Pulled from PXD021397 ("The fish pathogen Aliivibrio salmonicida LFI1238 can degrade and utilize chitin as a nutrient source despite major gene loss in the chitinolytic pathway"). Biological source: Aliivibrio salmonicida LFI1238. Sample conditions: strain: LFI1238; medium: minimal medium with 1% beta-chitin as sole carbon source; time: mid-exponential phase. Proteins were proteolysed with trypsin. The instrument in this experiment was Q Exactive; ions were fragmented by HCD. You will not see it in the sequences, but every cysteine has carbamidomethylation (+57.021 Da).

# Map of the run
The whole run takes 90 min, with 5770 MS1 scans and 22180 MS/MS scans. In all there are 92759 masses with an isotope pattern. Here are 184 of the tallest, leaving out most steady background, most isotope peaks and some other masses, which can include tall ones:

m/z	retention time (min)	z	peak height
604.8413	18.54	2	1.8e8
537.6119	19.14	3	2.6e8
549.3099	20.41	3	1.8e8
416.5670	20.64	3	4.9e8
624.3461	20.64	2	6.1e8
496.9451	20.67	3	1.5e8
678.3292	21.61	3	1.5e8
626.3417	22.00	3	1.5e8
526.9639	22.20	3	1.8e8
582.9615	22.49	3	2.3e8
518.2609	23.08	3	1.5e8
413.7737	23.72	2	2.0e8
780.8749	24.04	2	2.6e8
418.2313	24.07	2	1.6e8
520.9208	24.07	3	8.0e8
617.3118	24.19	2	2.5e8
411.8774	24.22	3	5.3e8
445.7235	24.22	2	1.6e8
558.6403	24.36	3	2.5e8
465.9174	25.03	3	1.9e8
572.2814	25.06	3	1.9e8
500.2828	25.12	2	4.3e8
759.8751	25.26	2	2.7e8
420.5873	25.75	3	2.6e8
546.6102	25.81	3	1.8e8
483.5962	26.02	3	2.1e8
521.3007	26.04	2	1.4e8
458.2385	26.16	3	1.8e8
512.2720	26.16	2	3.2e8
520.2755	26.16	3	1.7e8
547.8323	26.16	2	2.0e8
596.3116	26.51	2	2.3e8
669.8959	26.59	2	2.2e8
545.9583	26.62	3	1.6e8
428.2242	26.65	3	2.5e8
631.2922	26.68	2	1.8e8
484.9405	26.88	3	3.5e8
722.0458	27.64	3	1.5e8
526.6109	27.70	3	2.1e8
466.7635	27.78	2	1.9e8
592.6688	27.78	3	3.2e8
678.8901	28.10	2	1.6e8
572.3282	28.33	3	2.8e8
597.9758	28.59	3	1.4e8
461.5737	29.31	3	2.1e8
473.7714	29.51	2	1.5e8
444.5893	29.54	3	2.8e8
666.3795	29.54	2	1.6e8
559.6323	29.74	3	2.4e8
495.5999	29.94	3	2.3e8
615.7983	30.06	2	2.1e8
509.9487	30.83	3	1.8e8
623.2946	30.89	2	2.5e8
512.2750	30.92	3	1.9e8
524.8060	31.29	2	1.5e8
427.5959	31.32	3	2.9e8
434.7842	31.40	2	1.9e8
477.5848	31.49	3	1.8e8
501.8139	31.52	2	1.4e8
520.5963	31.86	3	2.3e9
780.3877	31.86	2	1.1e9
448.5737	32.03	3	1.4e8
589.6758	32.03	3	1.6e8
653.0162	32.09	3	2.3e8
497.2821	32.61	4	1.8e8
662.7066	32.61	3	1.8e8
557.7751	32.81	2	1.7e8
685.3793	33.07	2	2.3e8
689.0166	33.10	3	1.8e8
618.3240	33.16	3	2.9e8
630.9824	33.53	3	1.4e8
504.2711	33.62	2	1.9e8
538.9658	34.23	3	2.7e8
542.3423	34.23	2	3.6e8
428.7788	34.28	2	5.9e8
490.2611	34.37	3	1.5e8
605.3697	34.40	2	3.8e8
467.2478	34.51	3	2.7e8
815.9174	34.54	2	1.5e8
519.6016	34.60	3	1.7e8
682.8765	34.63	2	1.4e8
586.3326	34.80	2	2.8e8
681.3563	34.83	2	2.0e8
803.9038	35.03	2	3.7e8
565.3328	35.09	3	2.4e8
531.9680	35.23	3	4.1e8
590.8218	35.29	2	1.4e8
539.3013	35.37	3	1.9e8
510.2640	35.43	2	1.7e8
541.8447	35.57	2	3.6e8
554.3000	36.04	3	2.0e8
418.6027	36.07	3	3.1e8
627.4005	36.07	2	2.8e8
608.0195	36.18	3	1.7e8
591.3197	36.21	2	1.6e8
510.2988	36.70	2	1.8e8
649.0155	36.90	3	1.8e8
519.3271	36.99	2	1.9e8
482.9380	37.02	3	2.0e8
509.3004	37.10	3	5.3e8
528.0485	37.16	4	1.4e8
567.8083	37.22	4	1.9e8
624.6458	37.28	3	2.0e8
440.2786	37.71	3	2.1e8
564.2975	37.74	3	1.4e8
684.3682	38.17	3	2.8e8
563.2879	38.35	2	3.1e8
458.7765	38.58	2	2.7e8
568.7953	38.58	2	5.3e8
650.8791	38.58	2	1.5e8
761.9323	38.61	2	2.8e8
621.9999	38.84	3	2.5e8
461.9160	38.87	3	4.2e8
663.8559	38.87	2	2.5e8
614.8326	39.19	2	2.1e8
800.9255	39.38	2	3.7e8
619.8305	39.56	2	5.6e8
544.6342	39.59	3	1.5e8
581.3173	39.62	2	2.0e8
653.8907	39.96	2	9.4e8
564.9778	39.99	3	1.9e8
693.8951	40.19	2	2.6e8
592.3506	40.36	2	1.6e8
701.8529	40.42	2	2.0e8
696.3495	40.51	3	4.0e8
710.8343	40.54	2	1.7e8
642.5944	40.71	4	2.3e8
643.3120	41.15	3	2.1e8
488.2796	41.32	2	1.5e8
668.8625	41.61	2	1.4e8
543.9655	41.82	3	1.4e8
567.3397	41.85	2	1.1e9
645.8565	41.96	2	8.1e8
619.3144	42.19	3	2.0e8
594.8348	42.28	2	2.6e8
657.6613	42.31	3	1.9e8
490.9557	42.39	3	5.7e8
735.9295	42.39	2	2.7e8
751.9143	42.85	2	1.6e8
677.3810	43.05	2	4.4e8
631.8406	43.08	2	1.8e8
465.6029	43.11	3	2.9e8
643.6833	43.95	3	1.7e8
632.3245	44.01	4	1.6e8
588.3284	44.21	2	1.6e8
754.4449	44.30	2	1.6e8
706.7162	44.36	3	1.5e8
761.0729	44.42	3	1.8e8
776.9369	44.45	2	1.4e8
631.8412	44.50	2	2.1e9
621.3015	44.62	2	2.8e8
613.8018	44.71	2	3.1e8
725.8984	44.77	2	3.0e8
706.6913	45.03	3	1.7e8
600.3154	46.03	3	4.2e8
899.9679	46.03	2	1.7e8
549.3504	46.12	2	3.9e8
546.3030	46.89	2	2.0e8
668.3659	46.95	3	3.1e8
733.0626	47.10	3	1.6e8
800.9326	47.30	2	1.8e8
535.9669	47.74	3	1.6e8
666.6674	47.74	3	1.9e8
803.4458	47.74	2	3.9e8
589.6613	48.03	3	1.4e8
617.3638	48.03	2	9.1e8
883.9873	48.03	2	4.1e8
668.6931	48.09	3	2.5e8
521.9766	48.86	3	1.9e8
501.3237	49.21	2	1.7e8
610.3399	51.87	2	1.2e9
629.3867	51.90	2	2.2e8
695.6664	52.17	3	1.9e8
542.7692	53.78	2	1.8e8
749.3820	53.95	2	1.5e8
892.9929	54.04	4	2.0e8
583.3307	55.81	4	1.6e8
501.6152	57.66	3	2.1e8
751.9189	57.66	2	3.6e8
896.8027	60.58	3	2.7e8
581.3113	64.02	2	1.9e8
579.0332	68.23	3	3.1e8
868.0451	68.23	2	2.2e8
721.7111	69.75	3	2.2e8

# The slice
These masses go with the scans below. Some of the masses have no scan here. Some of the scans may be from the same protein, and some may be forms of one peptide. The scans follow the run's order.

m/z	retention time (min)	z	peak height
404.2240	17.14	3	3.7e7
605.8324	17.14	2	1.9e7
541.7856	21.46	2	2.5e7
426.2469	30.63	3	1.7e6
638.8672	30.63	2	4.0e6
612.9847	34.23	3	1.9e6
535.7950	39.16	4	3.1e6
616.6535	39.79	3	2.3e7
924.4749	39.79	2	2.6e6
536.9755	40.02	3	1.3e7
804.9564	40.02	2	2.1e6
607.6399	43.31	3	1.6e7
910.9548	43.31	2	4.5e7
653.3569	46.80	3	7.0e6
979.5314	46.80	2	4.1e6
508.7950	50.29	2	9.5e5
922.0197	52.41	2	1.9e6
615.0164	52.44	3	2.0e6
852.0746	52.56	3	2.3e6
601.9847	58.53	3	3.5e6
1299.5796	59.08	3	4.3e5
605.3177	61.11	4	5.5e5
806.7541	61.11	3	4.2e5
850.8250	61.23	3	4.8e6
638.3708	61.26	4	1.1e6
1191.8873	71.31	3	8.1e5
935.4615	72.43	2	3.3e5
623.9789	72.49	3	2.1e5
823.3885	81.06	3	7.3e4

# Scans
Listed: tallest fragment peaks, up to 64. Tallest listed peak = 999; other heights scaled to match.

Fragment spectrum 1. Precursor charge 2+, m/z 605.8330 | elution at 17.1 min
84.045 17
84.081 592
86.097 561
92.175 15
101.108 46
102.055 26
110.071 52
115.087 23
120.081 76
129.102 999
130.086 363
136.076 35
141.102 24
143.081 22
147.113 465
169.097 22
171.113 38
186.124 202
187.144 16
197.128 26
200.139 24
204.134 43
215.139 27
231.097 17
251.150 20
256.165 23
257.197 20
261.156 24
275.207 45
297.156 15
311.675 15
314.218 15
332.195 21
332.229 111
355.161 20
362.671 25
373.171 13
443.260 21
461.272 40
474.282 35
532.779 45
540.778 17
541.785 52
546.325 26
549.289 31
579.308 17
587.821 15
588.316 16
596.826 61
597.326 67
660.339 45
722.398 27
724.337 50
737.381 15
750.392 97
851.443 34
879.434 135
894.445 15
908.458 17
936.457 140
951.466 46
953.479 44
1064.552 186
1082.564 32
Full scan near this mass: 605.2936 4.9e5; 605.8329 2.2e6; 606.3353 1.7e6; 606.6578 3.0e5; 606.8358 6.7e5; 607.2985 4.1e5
Candidate: IGFRFEEGKK
Conf.: near certain, 99%
Explained peaks:
mz,ion
84.045,imm. E-H2O
84.081,imm. K-NH3
86.097,imm. L/I
101.108,imm. K
102.055,imm. E
120.081,imm. F
129.102,y1-H2O+
130.086,y1-NH3+
147.113,y1+
171.113,b2+
186.124,internal-GK
257.197,y2-H2O+
275.207,y2+
314.218,y3-H2O+
332.229,y3+
443.260,y4-H2O+
461.272,y4+
474.282,b4+
532.779,b9++
540.778,y9-NH3++
549.289,y9++
596.826,precursor-H2O++
597.326,precursor-H2O++ isotope
722.398,a6+
737.381,y6+
750.392,b6+
851.443,a7+
879.434,b7+
908.458,a8+
936.457,b8+
1064.552,b9+

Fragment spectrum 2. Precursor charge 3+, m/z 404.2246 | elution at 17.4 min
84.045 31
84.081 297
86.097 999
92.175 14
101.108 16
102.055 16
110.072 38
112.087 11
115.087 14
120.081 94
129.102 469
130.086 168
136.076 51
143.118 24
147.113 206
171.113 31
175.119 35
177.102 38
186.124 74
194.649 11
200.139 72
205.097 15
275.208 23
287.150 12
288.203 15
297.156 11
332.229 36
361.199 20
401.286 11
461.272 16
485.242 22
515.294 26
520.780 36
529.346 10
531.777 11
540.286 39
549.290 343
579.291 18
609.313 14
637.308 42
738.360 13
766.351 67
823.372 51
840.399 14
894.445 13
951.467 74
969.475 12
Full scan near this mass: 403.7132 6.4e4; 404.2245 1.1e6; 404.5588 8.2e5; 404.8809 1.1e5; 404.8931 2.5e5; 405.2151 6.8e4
Same neutral mass as scan 1, at another charge and at about the same time. Shared peaks include scan 1's b2+, y1+, y2+, y3+, y4+ and y9++.
Candidate: IGFRFEEGKK
Conf.: near certain, 99%
Explained peaks:
mz,ion
84.045,imm. E-H2O
84.081,imm. K-NH3
86.097,imm. L/I
101.108,imm. K
102.055,imm. E
112.087,imm. R-NH3
120.081,imm. F
129.102,y1-H2O+
130.086,y1-NH3+
143.118,a2+
147.113,y1+
171.113,b2+
177.102,internal-GF-CO
186.124,internal-GK
205.097,internal-GF
275.208,y2+
287.150,y5-NH3++
332.229,y3+
361.199,internal-GFR
461.272,y4+
520.780,y8++
540.286,y9-H2O++
549.290,y9++

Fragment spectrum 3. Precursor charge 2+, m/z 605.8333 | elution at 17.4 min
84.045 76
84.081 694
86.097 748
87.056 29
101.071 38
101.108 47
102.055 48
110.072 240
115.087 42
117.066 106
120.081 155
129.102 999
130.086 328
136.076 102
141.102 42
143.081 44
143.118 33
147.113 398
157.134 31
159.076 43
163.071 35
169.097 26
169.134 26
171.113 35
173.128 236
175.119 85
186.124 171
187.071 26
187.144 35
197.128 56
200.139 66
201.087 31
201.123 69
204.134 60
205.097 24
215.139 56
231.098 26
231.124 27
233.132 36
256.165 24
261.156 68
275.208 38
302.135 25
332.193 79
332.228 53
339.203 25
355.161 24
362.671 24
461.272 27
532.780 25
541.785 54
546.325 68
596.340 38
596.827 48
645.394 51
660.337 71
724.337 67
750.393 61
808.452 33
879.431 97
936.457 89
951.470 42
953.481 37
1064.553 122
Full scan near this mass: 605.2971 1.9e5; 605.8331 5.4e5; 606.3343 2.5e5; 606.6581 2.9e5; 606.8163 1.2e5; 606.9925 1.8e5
Same neutral mass as scan 2, in a different charge state and at about the same time. Shared peaks include that scan's b2+, y1+, y2+, y3+ and y4+.
Candidate: IGFRFEEGKK
Conf.: near certain, 99%
Explained peaks:
mz,ion
84.045,imm. E-H2O
84.081,imm. K-NH3
86.097,imm. L/I
101.108,imm. K
102.055,imm. E
120.081,imm. F
129.102,y1-H2O+
130.086,y1-NH3+
143.118,a2+
147.113,y1+
171.113,b2+
275.208,y2+
332.228,y3+
461.272,y4+
532.780,b9++
596.827,precursor-H2O++
750.393,b6+
879.431,b7+
936.457,b8+
1064.553,b9+

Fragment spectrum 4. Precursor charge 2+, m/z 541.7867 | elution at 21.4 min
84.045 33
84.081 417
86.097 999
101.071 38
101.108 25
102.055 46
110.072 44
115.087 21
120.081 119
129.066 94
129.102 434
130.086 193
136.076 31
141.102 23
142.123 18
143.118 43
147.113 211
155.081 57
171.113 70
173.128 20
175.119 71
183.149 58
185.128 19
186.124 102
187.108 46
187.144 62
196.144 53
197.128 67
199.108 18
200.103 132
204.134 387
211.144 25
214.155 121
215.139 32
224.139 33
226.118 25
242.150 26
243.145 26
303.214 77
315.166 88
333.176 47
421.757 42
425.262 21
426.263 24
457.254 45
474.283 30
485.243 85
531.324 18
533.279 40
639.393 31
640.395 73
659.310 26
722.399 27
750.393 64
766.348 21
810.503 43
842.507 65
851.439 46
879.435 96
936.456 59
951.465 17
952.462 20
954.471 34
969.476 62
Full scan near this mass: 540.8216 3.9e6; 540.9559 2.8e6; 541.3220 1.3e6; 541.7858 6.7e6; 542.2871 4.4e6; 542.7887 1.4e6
Compared with scan 1, the neutral mass is about 128.09 Da lighter. Shared peaks include that scan's b2+, b4+, b6+, b7+, b8+ and y1+. Moved by the same mass, divided by the ion's charge: that scan's y3+ to 204.134 (y2+ here), y4+ to 333.176 (y3+ here), y9++ to 485.243 (y8++ here).
Candidate: IGFRFEEGK
Conf.: near certain, 99%
Explained peaks:
mz,ion
84.045,imm. E-H2O
84.081,imm. K-NH3
86.097,imm. L/I
101.108,imm. K
102.055,imm. E
120.081,imm. F
129.102,y1-H2O+
130.086,y1-NH3+
143.118,a2+
147.113,y1+
171.113,b2+
186.124,y2-H2O+
187.108,y2-NH3+
204.134,y2+
315.166,y3-H2O+
333.176,y3+
457.254,b4-NH3+
474.283,b4+
485.243,y8++
722.399,a6+
750.393,b6+
851.439,a7+
879.435,b7+
936.456,b8+
951.465,y8-H2O+
952.462,y8-H2O+ isotope
969.476,y8+

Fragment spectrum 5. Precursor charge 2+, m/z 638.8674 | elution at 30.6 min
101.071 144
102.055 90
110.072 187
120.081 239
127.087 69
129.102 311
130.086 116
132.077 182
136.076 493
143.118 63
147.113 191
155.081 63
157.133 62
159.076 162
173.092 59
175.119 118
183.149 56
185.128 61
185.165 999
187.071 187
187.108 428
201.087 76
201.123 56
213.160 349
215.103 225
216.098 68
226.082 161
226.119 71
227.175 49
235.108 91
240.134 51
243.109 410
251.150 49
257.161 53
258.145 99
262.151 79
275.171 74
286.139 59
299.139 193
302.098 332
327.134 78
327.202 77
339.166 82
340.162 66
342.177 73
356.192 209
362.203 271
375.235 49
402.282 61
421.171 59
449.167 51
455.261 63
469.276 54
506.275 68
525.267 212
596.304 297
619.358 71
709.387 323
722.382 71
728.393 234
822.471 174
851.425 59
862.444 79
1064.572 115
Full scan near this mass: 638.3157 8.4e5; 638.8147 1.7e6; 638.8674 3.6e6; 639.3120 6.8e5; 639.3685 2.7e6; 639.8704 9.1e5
Candidate: LVNQLLAYSQK
Conf.: near certain, 99%
Explained peaks:
mz,ion
101.071,imm. Q
129.102,y1-H2O+
130.086,y1-NH3+
136.076,imm. Y
147.113,y1+
185.165,a2+
213.160,b2+
257.161,y2-H2O+
258.145,y2-NH3+
275.171,y2+
327.202,b3+
342.177,internal-VNQ
356.192,internal-NQL
362.203,y3+
455.261,b4+
469.276,internal-NQLL
525.267,y4+
596.304,y5+
709.387,y6+
822.471,y7+
1064.572,y9+

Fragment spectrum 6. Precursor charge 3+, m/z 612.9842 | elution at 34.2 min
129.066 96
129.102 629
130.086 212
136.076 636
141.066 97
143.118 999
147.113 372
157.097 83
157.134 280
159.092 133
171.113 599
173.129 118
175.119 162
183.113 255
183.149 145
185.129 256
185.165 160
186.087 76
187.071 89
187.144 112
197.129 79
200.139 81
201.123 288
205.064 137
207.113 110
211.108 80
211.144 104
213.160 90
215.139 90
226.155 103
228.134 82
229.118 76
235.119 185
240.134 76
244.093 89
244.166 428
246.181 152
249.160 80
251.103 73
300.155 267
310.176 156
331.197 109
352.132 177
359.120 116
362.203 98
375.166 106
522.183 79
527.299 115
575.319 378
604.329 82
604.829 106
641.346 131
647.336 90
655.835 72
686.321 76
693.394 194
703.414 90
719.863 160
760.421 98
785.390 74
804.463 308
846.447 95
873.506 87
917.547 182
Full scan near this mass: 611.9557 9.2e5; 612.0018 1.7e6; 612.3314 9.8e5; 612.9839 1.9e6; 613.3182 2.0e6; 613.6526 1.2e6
Candidate: GLEVGADDYITKPFSPK
Conf.: near certain, 99%
Explained peaks:
mz,ion
129.066,internal-GA
129.102,y1-H2O+
130.086,y1-NH3+
136.076,imm. Y
143.118,a2+
147.113,y1+
157.097,y3-H2O++
171.113,b2+
187.071,internal-AD
187.144,internal-IT-CO
197.129,internal-IT-H2O
201.123,internal-EV-CO
211.108,internal-EV-H2O
215.139,internal-IT
226.155,y2-H2O+
228.134,internal-VGA
229.118,internal-EV
244.093,internal-GAD
244.166,y2+
300.155,b3+
331.197,y3+
359.120,internal-GADD
575.319,y5+
655.835,y11++
703.414,y6+
719.863,y13++
804.463,y7+
917.547,y8+

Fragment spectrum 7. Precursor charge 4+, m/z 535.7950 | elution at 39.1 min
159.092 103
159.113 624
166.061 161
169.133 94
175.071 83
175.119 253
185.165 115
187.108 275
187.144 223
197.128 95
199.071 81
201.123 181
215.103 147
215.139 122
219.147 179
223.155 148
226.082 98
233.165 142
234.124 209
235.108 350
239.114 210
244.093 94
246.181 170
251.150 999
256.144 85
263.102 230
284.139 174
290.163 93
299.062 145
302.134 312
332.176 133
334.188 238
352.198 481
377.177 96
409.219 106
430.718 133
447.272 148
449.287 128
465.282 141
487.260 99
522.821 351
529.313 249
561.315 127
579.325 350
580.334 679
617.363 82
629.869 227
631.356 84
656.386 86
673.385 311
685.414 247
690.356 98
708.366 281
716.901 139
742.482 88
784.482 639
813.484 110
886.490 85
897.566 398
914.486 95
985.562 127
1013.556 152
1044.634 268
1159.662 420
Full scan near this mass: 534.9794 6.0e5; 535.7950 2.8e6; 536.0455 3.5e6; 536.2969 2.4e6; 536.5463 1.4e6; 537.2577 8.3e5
Candidate: LHTLNESSVDFIVRPWVK
Conf.: near certain, 99%
Explained peaks:
mz,ion
159.092,imm. W
159.113,internal-SV-CO
175.071,internal-SS
187.108,internal-SV
187.144,internal-TL-CO
197.128,internal-TL-H2O
215.103,internal-VD
215.139,internal-TL
223.155,a2+
226.082,internal-NE-H2O
235.108,internal-DF-CO
239.114,internal-HT
244.093,internal-NE
246.181,y2+
251.150,b2+
256.144,internal-PW-CO
263.102,internal-DF
284.139,internal-PW
290.163,b5++
302.134,internal-SVD
334.188,b3-H2O+
352.198,b3+
447.272,b4-H2O+
449.287,y7++
465.282,b4+
522.821,y8++
529.313,y4+
561.315,b5-H2O+
579.325,b5+
580.334,y9++
629.869,y10++
673.385,y11++
685.414,y5+
690.356,b6-H2O+
708.366,b6+
716.901,y12++
784.482,y6+
897.566,y7+
1044.634,y8+
1159.662,y9+

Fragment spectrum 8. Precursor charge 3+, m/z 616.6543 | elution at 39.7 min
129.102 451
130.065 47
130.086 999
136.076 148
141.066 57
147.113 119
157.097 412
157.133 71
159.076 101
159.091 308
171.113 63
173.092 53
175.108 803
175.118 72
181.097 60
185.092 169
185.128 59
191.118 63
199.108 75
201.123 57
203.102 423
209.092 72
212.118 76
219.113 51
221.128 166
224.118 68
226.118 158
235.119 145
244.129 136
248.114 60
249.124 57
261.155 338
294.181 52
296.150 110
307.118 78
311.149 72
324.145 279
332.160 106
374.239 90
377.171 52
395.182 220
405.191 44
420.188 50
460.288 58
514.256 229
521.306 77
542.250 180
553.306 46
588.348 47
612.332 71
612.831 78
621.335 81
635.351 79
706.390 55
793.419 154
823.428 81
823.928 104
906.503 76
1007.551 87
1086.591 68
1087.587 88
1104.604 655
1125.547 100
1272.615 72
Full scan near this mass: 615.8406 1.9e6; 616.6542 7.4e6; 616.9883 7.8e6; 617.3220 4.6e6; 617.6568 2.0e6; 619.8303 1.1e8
Candidate: TTFAWHPTISANFLNK
Conf.: near certain, 99%
Explained peaks:
mz,ion
129.102,y1-H2O+
130.086,y1-NH3+
141.066,internal-SA-H2O
147.113,y1+
159.076,internal-SA
159.091,imm. W
171.113,internal-PT-CO
175.108,a2+
181.097,internal-PT-H2O
185.092,b2-H2O+
191.118,internal-FA-CO
199.108,internal-PT
201.123,internal-IS
203.102,b2+
219.113,internal-FA
221.128,internal-TF-CO
235.119,internal-HP
244.129,y2-NH3+
249.124,internal-TF
261.155,y2+
296.150,internal-WH-CO
324.145,internal-WH
332.160,b3-H2O+
374.239,y3+
395.182,internal-AWH
405.191,internal-FAW
420.188,internal-SANF
521.306,y4+
542.250,internal-FAWH
612.332,y11-H2O++
612.831,y11-H2O++ isotope
621.335,y11++
635.351,y5+
706.390,y6+
793.419,y7+
823.428,y14++
823.928,y14++ isotope
906.503,y8+
1007.551,y9+
1086.591,y10-H2O+
1087.587,y10-NH3+
1104.604,y10+

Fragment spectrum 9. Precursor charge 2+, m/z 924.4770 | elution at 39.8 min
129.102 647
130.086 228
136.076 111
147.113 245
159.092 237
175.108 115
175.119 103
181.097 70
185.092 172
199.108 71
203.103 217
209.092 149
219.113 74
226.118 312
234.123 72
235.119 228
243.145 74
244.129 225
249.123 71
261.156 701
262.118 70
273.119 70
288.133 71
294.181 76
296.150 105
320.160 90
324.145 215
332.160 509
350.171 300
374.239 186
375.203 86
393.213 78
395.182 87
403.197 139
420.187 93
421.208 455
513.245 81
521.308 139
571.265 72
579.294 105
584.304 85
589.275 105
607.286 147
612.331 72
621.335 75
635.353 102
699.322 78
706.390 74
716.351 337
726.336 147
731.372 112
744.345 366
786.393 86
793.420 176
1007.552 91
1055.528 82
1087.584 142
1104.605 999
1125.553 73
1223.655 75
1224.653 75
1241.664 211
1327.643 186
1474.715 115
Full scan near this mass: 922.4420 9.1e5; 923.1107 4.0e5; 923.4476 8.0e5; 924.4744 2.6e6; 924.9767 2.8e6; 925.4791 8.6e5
The same neutral mass as scan 8, at another charge and at about the same time. Shared peaks include scan 8's y3+, y4+, y5+, y6+, y7+, y9+, y10+ and y11++.
Candidate: TTFAWHPTISANFLNK
Conf.: near certain, 99%
Explained peaks:
mz,ion
129.102,y1-H2O+
130.086,y1-NH3+
147.113,y1+
159.092,imm. W
175.108,a2+
181.097,internal-PT-H2O
185.092,b2-H2O+
199.108,internal-PT
203.103,b2+
219.113,internal-FA
234.123,internal-NF-CO
235.119,internal-HP
243.145,y2-H2O+
244.129,y2-NH3+
249.123,internal-TF
261.156,y2+
262.118,internal-NF
273.119,internal-SAN
296.150,internal-WH-CO
320.160,internal-TFA
324.145,internal-WH
332.160,b3-H2O+
350.171,b3+
374.239,y3+
375.203,internal-NFL
393.213,a4+
395.182,internal-AWH
403.197,b4-H2O+
420.187,internal-SANF
421.208,b4+
521.308,y4+
579.294,a5+
584.304,internal-PTISAN
589.275,b5-H2O+
607.286,b5+
612.331,y11-H2O++
621.335,y11++
635.353,y5+
706.390,y6+
716.351,a6+
726.336,b6-H2O+
744.345,b6+
793.420,y7+
1007.552,y9+
1055.528,b9+
1087.584,y10-NH3+
1104.605,y10+
1223.655,y11-H2O+
1224.653,y11-H2O+ isotope
1241.664,y11+
1327.643,b12+
1474.715,b13+

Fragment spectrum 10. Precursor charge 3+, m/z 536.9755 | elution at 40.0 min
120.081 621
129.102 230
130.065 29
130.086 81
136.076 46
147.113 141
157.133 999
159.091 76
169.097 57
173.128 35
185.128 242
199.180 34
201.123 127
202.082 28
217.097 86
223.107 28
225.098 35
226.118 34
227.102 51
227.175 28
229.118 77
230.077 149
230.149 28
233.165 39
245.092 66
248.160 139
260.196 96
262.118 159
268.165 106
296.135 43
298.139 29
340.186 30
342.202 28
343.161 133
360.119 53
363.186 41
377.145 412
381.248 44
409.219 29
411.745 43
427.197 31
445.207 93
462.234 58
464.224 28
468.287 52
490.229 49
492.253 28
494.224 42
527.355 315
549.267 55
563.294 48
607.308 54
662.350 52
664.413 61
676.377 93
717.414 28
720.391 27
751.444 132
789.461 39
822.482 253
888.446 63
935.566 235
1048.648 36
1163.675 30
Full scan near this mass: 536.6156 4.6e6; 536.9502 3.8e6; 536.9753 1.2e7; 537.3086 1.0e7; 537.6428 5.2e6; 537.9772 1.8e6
Candidate: AIFNDILASHPAVLK
Conf.: near certain, 99%
Explained peaks:
mz,ion
120.081,imm. F
129.102,y1-H2O+
130.086,y1-NH3+
147.113,y1+
157.133,a2+
169.097,internal-PA
185.128,b2+
199.180,internal-IL-CO
202.082,internal-ND-CO
225.098,internal-SH
227.175,internal-IL
229.118,internal-DI
230.077,internal-ND
260.196,y2+
262.118,internal-FN
268.165,internal-PAV
296.135,internal-ASH
342.202,internal-DIL
343.161,internal-NDI
377.145,internal-FND
381.248,internal-PAVL
409.219,internal-LASH
411.745,y8++
468.287,y9++
490.229,internal-IFND
527.355,y5+
664.413,y6+
751.444,y7+
822.482,y8+
935.566,y9+
1048.648,y10+
1163.675,y11+
Probable co-eluting peptide: ISYKDIPELWDTK (3+), giving b2+ 201.123, y2+ 248.160, y3+ 363.186, y4+ 549.267, b5+ 607.308, y5+ 662.350, b6+ 720.391, y7+ 888.446

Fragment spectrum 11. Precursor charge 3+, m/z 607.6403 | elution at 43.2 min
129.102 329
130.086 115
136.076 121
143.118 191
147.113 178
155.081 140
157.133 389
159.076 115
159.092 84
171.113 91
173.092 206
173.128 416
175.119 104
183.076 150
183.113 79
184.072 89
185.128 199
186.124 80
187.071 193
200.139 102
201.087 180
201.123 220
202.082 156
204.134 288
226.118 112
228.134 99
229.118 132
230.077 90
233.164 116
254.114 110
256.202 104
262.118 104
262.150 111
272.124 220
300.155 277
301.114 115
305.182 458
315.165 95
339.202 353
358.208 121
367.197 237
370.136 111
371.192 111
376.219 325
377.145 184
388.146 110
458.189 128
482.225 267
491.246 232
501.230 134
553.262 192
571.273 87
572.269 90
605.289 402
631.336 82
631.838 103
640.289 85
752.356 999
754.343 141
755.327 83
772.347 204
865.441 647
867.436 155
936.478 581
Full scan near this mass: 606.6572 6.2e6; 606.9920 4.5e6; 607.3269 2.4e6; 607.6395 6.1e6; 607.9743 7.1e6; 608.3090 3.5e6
Candidate: EAAIDASNIAIFNDATGK
Conf.: near certain, 99%
Explained peaks:
mz,ion
129.102,y1-H2O+
130.086,y1-NH3+
147.113,y1+
157.133,internal-AI-CO
159.076,internal-AS
173.092,a2+
183.076,b2-H2O+
184.072,internal-SN-H2O
185.128,internal-AI
186.124,y2-H2O+
187.071,internal-DA
200.139,internal-NI-CO
201.087,b2+
201.123,internal-ID-CO
202.082,internal-SN
204.134,y2+
228.134,internal-NI
229.118,internal-ID
230.077,internal-ND
254.114,b3-H2O+
262.118,internal-FN
272.124,b3+
300.155,internal-AID
301.114,internal-NDA
305.182,y3+
315.165,internal-SNI
358.208,y4-H2O+
367.197,b4-H2O+
371.192,internal-AAID
376.219,y4+
377.145,internal-FND
388.146,internal-DASN
482.225,b5-H2O+
491.246,y5+
553.262,b6-H2O+
571.273,b6+
605.289,y6+
640.289,b7-H2O+
752.356,y7+
754.343,b8-H2O+
755.327,b8-NH3+
772.347,b8+
865.441,y8+
936.478,y9+

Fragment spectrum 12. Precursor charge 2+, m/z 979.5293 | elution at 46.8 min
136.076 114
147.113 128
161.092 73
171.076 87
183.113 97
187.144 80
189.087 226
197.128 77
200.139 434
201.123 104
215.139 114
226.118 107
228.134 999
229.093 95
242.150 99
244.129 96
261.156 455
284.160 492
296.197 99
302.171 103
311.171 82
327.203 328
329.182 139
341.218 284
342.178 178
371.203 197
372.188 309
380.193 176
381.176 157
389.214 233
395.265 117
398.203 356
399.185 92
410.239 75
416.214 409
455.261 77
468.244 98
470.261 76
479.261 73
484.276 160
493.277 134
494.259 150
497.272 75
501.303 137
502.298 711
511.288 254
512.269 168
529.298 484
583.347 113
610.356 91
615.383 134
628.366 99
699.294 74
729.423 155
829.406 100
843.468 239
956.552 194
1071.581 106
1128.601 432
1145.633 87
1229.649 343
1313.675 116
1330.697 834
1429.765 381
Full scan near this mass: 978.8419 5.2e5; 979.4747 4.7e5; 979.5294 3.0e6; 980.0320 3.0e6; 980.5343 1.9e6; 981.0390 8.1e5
Candidate: STINLVTTGDINNILQNK
Conf.: near certain, 99%
Explained peaks:
mz,ion
147.113,y1+
161.092,a2+
171.076,b2-H2O+
183.113,internal-VT-H2O
187.144,internal-TI-CO
189.087,b2+
197.128,internal-TI-H2O
200.139,internal-IN-CO
201.123,internal-VT
215.139,internal-TI
228.134,internal-IN
229.093,internal-NN
242.150,internal-LQ
244.129,y2-NH3+
261.156,y2+
284.160,b3-H2O+
302.171,b3+
311.171,internal-TIN-H2O
327.203,internal-NLV
329.182,internal-TIN
341.218,internal-INL
342.178,internal-INN
371.203,y3-H2O+
372.188,y3-NH3+
389.214,y3+
398.203,b4-H2O+
399.185,b4-NH3+
416.214,b4+
455.261,internal-INNI
501.303,a5+
502.298,y4+
511.288,b5-H2O+
512.269,b5-NH3+
529.298,b5+
610.356,b6-H2O+
615.383,y5+
628.366,b6+
843.468,y7+
956.552,y8+
1071.581,y9+
1128.601,y10+
1313.675,y12-NH3+
1330.697,y12+
1429.765,y13+

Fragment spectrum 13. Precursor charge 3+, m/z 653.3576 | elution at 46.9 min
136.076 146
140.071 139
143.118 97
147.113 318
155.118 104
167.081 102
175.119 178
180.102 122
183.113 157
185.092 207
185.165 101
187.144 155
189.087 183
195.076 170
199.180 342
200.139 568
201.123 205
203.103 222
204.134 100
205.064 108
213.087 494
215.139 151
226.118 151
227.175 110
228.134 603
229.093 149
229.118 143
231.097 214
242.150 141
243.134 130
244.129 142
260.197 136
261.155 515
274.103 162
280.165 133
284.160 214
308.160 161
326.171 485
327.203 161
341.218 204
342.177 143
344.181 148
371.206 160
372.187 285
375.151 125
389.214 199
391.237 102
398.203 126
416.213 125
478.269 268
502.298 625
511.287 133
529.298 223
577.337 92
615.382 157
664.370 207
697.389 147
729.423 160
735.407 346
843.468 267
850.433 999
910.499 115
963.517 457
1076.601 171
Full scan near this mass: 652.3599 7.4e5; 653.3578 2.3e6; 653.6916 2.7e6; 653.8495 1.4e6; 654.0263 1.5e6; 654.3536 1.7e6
Same neutral mass as scan 12, at another charge and at about the same time. The peaks in common include scan 12's b4+, b5+, y1+, y2+, y3+, y4+, y5+ and y7+.
Candidate: STINLVTTGDINNILQNK
Conf.: near certain, 99%
Explained peaks:
mz,ion
147.113,y1+
189.087,b2+
244.129,y2-NH3+
261.155,y2+
274.103,internal-TGD
284.160,b3-H2O+
327.203,internal-NLV
341.218,internal-INL
342.177,internal-INN
371.206,y3-H2O+
372.187,y3-NH3+
375.151,internal-TTGD
389.214,y3+
398.203,b4-H2O+
416.213,b4+
502.298,y4+
511.287,b5-H2O+
529.298,b5+
615.382,y5+
843.468,y7+
Probable co-eluting peptide: ETLIDASVSMLK (2+), giving b2+ 231.097, y2+ 260.197, b3+ 344.181, y3+ 391.237, y4+ 478.269, y5+ 577.337, y6+ 664.370, y7+ 735.407, y8+ 850.433, y9+ 963.517, y10+ 1076.601

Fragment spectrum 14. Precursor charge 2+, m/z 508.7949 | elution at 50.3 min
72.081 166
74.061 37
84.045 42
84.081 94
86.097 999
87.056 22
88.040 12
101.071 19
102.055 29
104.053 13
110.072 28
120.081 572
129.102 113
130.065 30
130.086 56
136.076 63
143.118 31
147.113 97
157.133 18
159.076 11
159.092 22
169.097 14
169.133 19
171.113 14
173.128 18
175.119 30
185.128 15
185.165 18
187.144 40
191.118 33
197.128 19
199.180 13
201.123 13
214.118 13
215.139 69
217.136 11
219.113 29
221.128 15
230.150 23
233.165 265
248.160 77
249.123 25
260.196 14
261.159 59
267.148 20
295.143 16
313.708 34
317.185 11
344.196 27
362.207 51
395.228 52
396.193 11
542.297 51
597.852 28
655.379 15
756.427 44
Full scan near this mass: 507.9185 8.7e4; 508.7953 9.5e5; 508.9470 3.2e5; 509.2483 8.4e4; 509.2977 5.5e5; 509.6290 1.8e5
Candidate: LFTLFFTK
Conf.: near certain, 99%
Explained peaks:
mz,ion
74.061,imm. T
84.081,imm. K-NH3
86.097,imm. L/I
120.081,imm. F
129.102,y1-H2O+
130.086,y1-NH3+
147.113,y1+
187.144,internal-TL-CO
197.128,internal-TL-H2O
215.139,internal-TL
221.128,internal-FT-CO
230.150,y2-H2O+
233.165,a2+
248.160,y2+
249.123,internal-FT
261.159,b2+
267.148,internal-FF-CO
295.143,internal-FF
344.196,b3-H2O+
362.207,b3+
395.228,y3+
396.193,internal-FFT
542.297,y4+
655.379,y5+
756.427,y6+

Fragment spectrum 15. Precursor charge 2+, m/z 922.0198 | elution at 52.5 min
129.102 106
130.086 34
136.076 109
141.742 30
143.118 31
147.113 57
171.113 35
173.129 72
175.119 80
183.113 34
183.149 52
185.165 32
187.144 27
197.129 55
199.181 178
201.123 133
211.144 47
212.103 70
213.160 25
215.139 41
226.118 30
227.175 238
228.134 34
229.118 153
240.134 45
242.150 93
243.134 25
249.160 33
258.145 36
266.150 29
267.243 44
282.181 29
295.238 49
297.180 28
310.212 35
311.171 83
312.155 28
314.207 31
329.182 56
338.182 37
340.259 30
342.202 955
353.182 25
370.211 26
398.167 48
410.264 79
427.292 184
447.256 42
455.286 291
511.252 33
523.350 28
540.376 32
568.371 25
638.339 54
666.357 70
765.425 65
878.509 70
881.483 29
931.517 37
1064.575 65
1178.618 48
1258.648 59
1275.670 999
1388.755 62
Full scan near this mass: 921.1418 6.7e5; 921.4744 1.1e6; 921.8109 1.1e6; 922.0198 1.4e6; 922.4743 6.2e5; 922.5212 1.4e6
Candidate: ILDLLPNGEIVTQVYR
Conf.: near certain, 99%
Explained peaks:
mz,ion
136.076,imm. Y
173.129,internal-VT-CO
175.119,y1+
183.113,internal-VT-H2O
183.149,internal-LP-CO
185.165,internal-IV-CO
199.181,a2+
201.123,internal-VT
211.144,internal-LP
212.103,internal-PN
213.160,internal-IV
215.139,internal-EI-CO
227.175,b2+
228.134,internal-QV
229.118,internal-LD
243.134,internal-EI
311.171,internal-VTQ-H2O
314.207,a3+
329.182,internal-VTQ
338.182,y2+
342.202,b3+
398.167,internal-PNGE
427.292,a4+
455.286,b4+
511.252,internal-PNGEI
540.376,a5+
568.371,b5+
638.339,y11++
666.357,y5+
765.425,y6+
878.509,y7+
1064.575,y9+
1178.618,y10+
1258.648,y11-NH3+
1275.670,y11+
1388.755,y12+

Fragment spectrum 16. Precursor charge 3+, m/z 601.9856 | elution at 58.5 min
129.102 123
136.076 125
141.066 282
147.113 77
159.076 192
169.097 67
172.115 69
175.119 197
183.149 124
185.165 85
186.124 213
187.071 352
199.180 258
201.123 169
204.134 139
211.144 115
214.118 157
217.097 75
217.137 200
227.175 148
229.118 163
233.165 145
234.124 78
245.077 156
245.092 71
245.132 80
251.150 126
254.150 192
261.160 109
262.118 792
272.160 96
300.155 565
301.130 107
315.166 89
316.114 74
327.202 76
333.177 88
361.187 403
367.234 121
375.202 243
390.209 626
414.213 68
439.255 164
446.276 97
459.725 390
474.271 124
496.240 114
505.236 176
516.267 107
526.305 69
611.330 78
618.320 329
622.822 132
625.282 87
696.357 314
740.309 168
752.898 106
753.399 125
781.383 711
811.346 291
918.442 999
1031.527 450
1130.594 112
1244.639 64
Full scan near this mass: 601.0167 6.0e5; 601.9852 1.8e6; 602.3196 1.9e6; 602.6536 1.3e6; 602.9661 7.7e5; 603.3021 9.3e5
Candidate: ADLLFNVIHYLDSQR
Conf.: near certain, 99%
Explained peaks:
mz,ion
136.076,imm. Y
159.076,a2+
175.119,y1+
186.124,internal-NV-CO
187.071,b2+
199.180,internal-LL-CO
201.123,internal-DL-CO
214.118,internal-NV
227.175,internal-LL
229.118,internal-DL
233.165,internal-LF-CO
234.124,internal-FN-CO
251.150,internal-IH
261.160,internal-LF
262.118,internal-FN
272.160,a3+
300.155,b3+
301.130,internal-HY
327.202,internal-NVI
361.187,internal-FNV
375.202,internal-LFN
390.209,y3+
414.213,internal-IHY
459.725,y7++
474.271,internal-LFNV
505.236,y4+
516.267,y8++
618.320,y5+
622.822,y10++
696.357,y11++
752.898,y12++
753.399,y12++ isotope
781.383,y6+
918.442,y7+
1031.527,y8+
1130.594,y9+
1244.639,y10+
Probable co-eluting peptide: MIAPILDEIADEYEGK (3+), giving y1+ 147.113, y2+ 204.134, b2+ 245.132, y3+ 333.177, y4+ 496.240, b5+ 526.305, y5+ 625.282, y6+ 740.309, y7+ 811.346

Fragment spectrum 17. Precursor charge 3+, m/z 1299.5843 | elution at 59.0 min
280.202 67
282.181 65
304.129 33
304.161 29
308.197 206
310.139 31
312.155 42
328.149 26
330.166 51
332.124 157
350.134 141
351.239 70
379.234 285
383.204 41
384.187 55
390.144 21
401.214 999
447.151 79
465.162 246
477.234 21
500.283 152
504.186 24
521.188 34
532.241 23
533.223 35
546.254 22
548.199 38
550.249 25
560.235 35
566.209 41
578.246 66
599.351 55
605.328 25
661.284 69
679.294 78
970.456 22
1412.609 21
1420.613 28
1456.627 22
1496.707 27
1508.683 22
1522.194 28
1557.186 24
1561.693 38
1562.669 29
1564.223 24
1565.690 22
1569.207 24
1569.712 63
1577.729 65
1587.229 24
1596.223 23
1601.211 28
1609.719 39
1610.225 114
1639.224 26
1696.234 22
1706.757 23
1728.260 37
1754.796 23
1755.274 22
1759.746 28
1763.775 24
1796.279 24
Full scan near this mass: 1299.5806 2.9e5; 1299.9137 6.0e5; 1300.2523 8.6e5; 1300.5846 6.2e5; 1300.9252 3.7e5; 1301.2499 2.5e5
Candidate: unidentified

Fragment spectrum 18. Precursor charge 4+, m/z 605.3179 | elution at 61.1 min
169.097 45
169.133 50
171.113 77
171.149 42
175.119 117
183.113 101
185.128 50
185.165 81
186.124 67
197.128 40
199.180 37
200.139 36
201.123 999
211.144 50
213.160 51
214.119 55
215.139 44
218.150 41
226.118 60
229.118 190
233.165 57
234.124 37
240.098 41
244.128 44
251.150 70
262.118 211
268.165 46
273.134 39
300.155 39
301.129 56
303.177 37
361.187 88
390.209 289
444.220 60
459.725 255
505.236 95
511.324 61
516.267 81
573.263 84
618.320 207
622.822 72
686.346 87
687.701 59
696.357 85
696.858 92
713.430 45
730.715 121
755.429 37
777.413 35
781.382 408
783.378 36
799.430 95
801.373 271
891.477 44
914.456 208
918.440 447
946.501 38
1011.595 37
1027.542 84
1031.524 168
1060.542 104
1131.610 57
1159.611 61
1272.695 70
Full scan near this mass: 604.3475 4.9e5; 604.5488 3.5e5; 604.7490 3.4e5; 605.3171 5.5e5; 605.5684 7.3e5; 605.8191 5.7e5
Relative to scan 16, this peptide measures about 614.31 Da heavier. Shared peaks include scan 16's y5+, y6+, y7+, y7++, y8+, y8++, y10++ and y11++. Shifted by that mass: scan 16's b2+ to 801.373 (b7+ here), b3+ to 914.456 (b8+ here).
Candidate: DLETRADLLFNVIHYLDSQR
Conf.: near certain, 99%
Explained peaks:
mz,ion
175.119,y1+
185.165,internal-VI-CO
186.124,internal-NV-CO
201.123,a2+
213.160,internal-VI
214.119,internal-NV
229.118,b2+
234.124,internal-FN-CO
251.150,internal-IH
262.118,internal-FN
273.134,internal-HY-CO
300.155,internal-ADL
301.129,internal-HY
303.177,y2+
361.187,internal-FNV
390.209,y3+
444.220,internal-TRAD
459.725,y7++
505.236,y4+
516.267,y8++
618.320,y5+
622.822,y10++
686.346,b6+
687.701,y17+++
696.357,y11++
696.858,y11++ isotope
730.715,y18+++
781.382,y6+
801.373,b7+
914.456,b8+
918.440,y7+
1027.542,b9+
1031.524,y8+

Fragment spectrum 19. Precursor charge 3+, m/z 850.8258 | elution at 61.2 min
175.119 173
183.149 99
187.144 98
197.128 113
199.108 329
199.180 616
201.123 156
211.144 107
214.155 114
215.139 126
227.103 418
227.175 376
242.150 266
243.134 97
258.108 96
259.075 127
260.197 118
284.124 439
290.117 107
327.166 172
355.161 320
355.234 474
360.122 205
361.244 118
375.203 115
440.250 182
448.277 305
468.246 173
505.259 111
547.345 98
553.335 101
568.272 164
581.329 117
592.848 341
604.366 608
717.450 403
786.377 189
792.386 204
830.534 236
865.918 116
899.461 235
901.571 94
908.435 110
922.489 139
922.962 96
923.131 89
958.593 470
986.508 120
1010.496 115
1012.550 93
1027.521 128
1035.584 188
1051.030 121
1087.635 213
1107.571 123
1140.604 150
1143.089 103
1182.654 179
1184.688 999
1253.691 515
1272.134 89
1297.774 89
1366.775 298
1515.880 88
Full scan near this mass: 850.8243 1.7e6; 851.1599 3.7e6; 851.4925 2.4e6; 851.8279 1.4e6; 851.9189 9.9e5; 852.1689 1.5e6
Candidate: LLQITDTHLFALPEGALLGVSTLK
Conf.: near certain, 99%
Explained peaks:
mz,ion
183.149,internal-LP-CO
187.144,internal-IT-CO
197.128,internal-IT-H2O
199.108,internal-PE-CO
199.180,a2+
211.144,internal-LP
214.155,internal-LQ-CO
215.139,internal-IT
227.103,internal-PE
227.175,b2+
242.150,internal-LQ
258.108,internal-EGA
260.197,y2+
284.124,internal-PEG
355.161,internal-PEGA
355.234,b3+
361.244,y3+
448.277,y4+
468.246,internal-PEGAL
547.345,y5+
581.329,internal-PEGALL
592.848,y12++
604.366,y6+
717.450,y7+
830.534,y8+
901.571,y9+
958.593,y10+
1035.584,b9+
1087.635,y11+
1182.654,b10+
1184.688,y12+
1253.691,b11+
1297.774,y13+
1366.775,b12+
1515.880,y15+

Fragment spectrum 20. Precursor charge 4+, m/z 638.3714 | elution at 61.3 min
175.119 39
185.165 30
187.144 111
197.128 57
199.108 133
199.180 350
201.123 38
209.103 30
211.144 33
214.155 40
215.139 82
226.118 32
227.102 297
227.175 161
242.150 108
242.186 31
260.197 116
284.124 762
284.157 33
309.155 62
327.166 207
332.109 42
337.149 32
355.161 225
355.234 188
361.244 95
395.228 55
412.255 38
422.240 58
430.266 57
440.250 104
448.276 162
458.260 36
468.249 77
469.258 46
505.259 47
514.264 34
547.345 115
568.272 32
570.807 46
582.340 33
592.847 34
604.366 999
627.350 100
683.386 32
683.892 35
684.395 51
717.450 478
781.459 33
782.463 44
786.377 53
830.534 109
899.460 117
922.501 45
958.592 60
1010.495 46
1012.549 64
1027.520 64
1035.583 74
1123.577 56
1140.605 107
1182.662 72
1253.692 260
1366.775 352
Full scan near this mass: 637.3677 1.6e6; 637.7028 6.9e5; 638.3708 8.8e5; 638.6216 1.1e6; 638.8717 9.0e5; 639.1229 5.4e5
Same neutral mass as scan 19, in a different charge state and at about the same time. Recurring here: scan 19's y3+, y4+, y5+, y6+, y7+, y8+, y10+ and y12++.
Candidate: LLQITDTHLFALPEGALLGVSTLK
Conf.: near certain, 99%
Explained peaks:
mz,ion
187.144,internal-IT-CO
197.128,internal-IT-H2O
199.108,internal-PE-CO
199.180,a2+
211.144,internal-LP
214.155,internal-LQ-CO
215.139,internal-IT
227.102,internal-PE
227.175,b2+
242.150,internal-LQ
242.186,y2-H2O+
260.197,y2+
284.124,internal-PEG
355.161,internal-PEGA
355.234,b3+
361.244,y3+
430.266,y4-H2O+
448.276,y4+
468.249,internal-PEGAL
469.258,internal-HLFA
547.345,y5+
592.847,y12++
604.366,y6+
627.350,b11++
683.892,b12++
684.395,b6+
717.450,y7+
830.534,y8+
922.501,b8+
958.592,y10+
1035.583,b9+
1253.692,b11+
1366.775,b12+

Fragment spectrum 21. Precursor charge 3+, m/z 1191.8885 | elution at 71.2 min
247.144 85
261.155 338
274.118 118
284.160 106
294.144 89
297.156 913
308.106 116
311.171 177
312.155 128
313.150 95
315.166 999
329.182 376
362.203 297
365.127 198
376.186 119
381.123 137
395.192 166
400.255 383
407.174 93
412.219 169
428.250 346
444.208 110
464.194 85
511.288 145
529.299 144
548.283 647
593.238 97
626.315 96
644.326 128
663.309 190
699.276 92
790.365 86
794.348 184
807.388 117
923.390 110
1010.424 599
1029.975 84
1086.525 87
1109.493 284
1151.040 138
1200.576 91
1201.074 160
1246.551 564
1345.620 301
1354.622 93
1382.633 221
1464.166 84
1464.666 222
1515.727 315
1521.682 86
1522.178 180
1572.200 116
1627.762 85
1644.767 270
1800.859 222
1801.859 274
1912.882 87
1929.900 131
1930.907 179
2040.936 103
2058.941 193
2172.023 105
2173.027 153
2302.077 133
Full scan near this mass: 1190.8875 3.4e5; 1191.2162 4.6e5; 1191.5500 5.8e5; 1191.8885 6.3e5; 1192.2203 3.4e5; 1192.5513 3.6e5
Candidate: STQIVDVEM(ox)HSIVSGQTMFGHEMSRFDVSFR
Conf.: long shot, 30%
Alternatives: STQIVDVEMHSIVSGQTM(ox)FGHEMSRFDVSFR [long shot, 20%]; STQIVDVEMHSIVSGQTMFGHEM(ox)SRFDVSFR [long shot, 5%]; other [toss-up, 45%]
These differ only in where the modification sits.
Explained peaks for the first candidate:
mz,ion
312.155,y5++
412.219,b4-H2O+
511.288,b5-H2O+
529.299,b5+
626.315,b6-H2O+
644.326,b6+
1151.040,b21++
1200.576,y21-H2O++
1201.074,y21-NH3++

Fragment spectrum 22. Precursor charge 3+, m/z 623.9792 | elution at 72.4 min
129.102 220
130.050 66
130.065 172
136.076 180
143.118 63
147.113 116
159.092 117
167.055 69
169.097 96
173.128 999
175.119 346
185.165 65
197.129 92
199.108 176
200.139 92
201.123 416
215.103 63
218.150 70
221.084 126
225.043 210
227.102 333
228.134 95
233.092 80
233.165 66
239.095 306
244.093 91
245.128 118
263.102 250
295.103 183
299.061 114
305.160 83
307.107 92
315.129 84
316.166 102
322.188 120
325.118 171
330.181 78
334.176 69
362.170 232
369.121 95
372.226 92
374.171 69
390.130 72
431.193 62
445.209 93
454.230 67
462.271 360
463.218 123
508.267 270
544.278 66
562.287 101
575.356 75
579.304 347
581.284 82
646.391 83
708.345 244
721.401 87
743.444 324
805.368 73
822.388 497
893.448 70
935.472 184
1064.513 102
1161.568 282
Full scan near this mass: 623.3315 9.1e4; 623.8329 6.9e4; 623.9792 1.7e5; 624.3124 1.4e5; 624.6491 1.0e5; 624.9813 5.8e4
Candidate: SLFDVFPEINEAWFR
Conf.: near certain, 99%
Explained peaks:
mz,ion
159.092,imm. W
173.128,a2+
175.119,y1+
199.108,internal-PE-CO
200.139,internal-IN-CO
201.123,b2+
215.103,internal-DV
227.102,internal-PE
228.134,internal-IN
244.093,internal-NE
245.128,internal-FP
263.102,internal-FD
305.160,y2-NH3+
315.129,internal-NEA
322.188,y2+
330.181,b3-H2O+
362.170,internal-FDV
374.171,internal-FPE
445.209,b4-H2O+
454.230,internal-PEIN
463.218,b4+
508.267,y3+
544.278,b5-H2O+
562.287,b5+
579.304,y4+
581.284,y9++
708.345,y5+
805.368,y6-NH3+
822.388,y6+
935.472,y7+
1064.513,y8+
1161.568,y9+

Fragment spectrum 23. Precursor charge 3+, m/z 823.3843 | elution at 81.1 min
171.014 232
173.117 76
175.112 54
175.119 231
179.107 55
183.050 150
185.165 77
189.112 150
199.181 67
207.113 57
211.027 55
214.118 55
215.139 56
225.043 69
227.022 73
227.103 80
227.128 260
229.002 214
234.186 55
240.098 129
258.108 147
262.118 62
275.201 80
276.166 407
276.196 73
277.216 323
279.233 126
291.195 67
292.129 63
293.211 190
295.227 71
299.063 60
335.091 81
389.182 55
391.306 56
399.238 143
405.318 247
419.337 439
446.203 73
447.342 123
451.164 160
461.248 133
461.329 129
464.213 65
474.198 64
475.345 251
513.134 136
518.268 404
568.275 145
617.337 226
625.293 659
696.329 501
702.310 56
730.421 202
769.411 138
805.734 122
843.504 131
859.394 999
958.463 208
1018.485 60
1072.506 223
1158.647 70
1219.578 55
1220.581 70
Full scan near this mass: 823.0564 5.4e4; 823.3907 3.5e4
Candidate: no confident match

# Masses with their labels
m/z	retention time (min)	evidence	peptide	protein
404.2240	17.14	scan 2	IGFRFEEGKK	rplX
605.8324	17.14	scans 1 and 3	IGFRFEEGKK	rplX
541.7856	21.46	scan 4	IGFRFEEGK	rplX
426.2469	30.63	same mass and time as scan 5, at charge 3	LVNQLLAYSQK	Small-conductance mechanosensitive channel (B6ESU2)
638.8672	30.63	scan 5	LVNQLLAYSQK	Small-conductance mechanosensitive channel (B6ESU2)
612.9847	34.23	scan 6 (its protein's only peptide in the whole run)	GLEVGADDYITKPFSPK	phoB (rests on one peptide)
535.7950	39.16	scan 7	LHTLNESSVDFIVRPWVK	Small-conductance mechanosensitive channel (B6ESU2)
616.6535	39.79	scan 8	TTFAWHPTISANFLNK	Lipoprotein (B6EIM6)
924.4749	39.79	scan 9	TTFAWHPTISANFLNK	Lipoprotein (B6EIM6)
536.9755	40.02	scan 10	AIFNDILASHPAVLK	Small-conductance mechanosensitive channel (B6ESU2)
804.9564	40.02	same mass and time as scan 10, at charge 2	AIFNDILASHPAVLK	Small-conductance mechanosensitive channel (B6ESU2)
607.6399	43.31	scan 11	EAAIDASNIAIFNDATGK	rplX
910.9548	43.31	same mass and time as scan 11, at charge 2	EAAIDASNIAIFNDATGK	rplX
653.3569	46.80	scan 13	STINLVTTGDINNILQNK	Lipoprotein (B6EIM6)
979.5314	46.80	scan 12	STINLVTTGDINNILQNK	Lipoprotein (B6EIM6)
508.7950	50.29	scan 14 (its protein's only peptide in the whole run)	LFTLFFTK	Signal transduction protein, histidine kinase (B6ERC5) (rests on one peptide)
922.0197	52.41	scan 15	ILDLLPNGEIVTQVYR	cpdA
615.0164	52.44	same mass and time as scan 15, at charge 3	ILDLLPNGEIVTQVYR	cpdA
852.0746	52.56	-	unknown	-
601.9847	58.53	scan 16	ADLLFNVIHYLDSQR	Small-conductance mechanosensitive channel (B6ESU2)
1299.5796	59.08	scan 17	unknown	-
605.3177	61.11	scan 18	DLETRADLLFNVIHYLDSQR	Small-conductance mechanosensitive channel (B6ESU2)
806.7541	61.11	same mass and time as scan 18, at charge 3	DLETRADLLFNVIHYLDSQR	Small-conductance mechanosensitive channel (B6ESU2)
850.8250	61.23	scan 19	LLQITDTHLFALPEGALLGVSTLK	cpdA
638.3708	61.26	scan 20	LLQITDTHLFALPEGALLGVSTLK	cpdA
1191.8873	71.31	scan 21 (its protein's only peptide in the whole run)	STQIVDVEM(ox)HSIVSGQTMFGHEMSRFDVSFR (only a guess)	pilN, if the peptide is right (rests on one peptide)
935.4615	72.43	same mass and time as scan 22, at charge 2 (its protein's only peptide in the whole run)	SLFDVFPEINEAWFR	PAS domain-containing protein (B6ERM3) (rests on one peptide)
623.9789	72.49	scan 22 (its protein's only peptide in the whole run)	SLFDVFPEINEAWFR	PAS domain-containing protein (B6ERM3) (rests on one peptide)
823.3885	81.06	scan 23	unknown	-

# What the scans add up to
- Scans 1, 2, 3, 4 and 11: 3 peptides of Large ribosomal subunit protein uL24 (rplX, B6EPT6). These scans cover residues 62-79 and 83-92 of its 105 residues.
- Scans 5, 7, 10, 16 and 18: 5 peptides of Small-conductance mechanosensitive channel (VSAL_II1036, B6ESU2). These scans cover residues 90-100, 162-181, 455-469 and 477-494 of its 534 residues.
- Scans 8, 9, 12 and 13: 2 peptides of Lipoprotein (VSAL_I2211, B6EIM6). These scans cover residues 25-58 of its 181 residues.
- Scans 15, 19 and 20: 2 peptides of 3',5'-cyclic adenosine monophosphate phosphodiesterase CpdA (cpdA, B6ELZ3). These scans cover residues 16-39 and 244-259 of its 274 residues.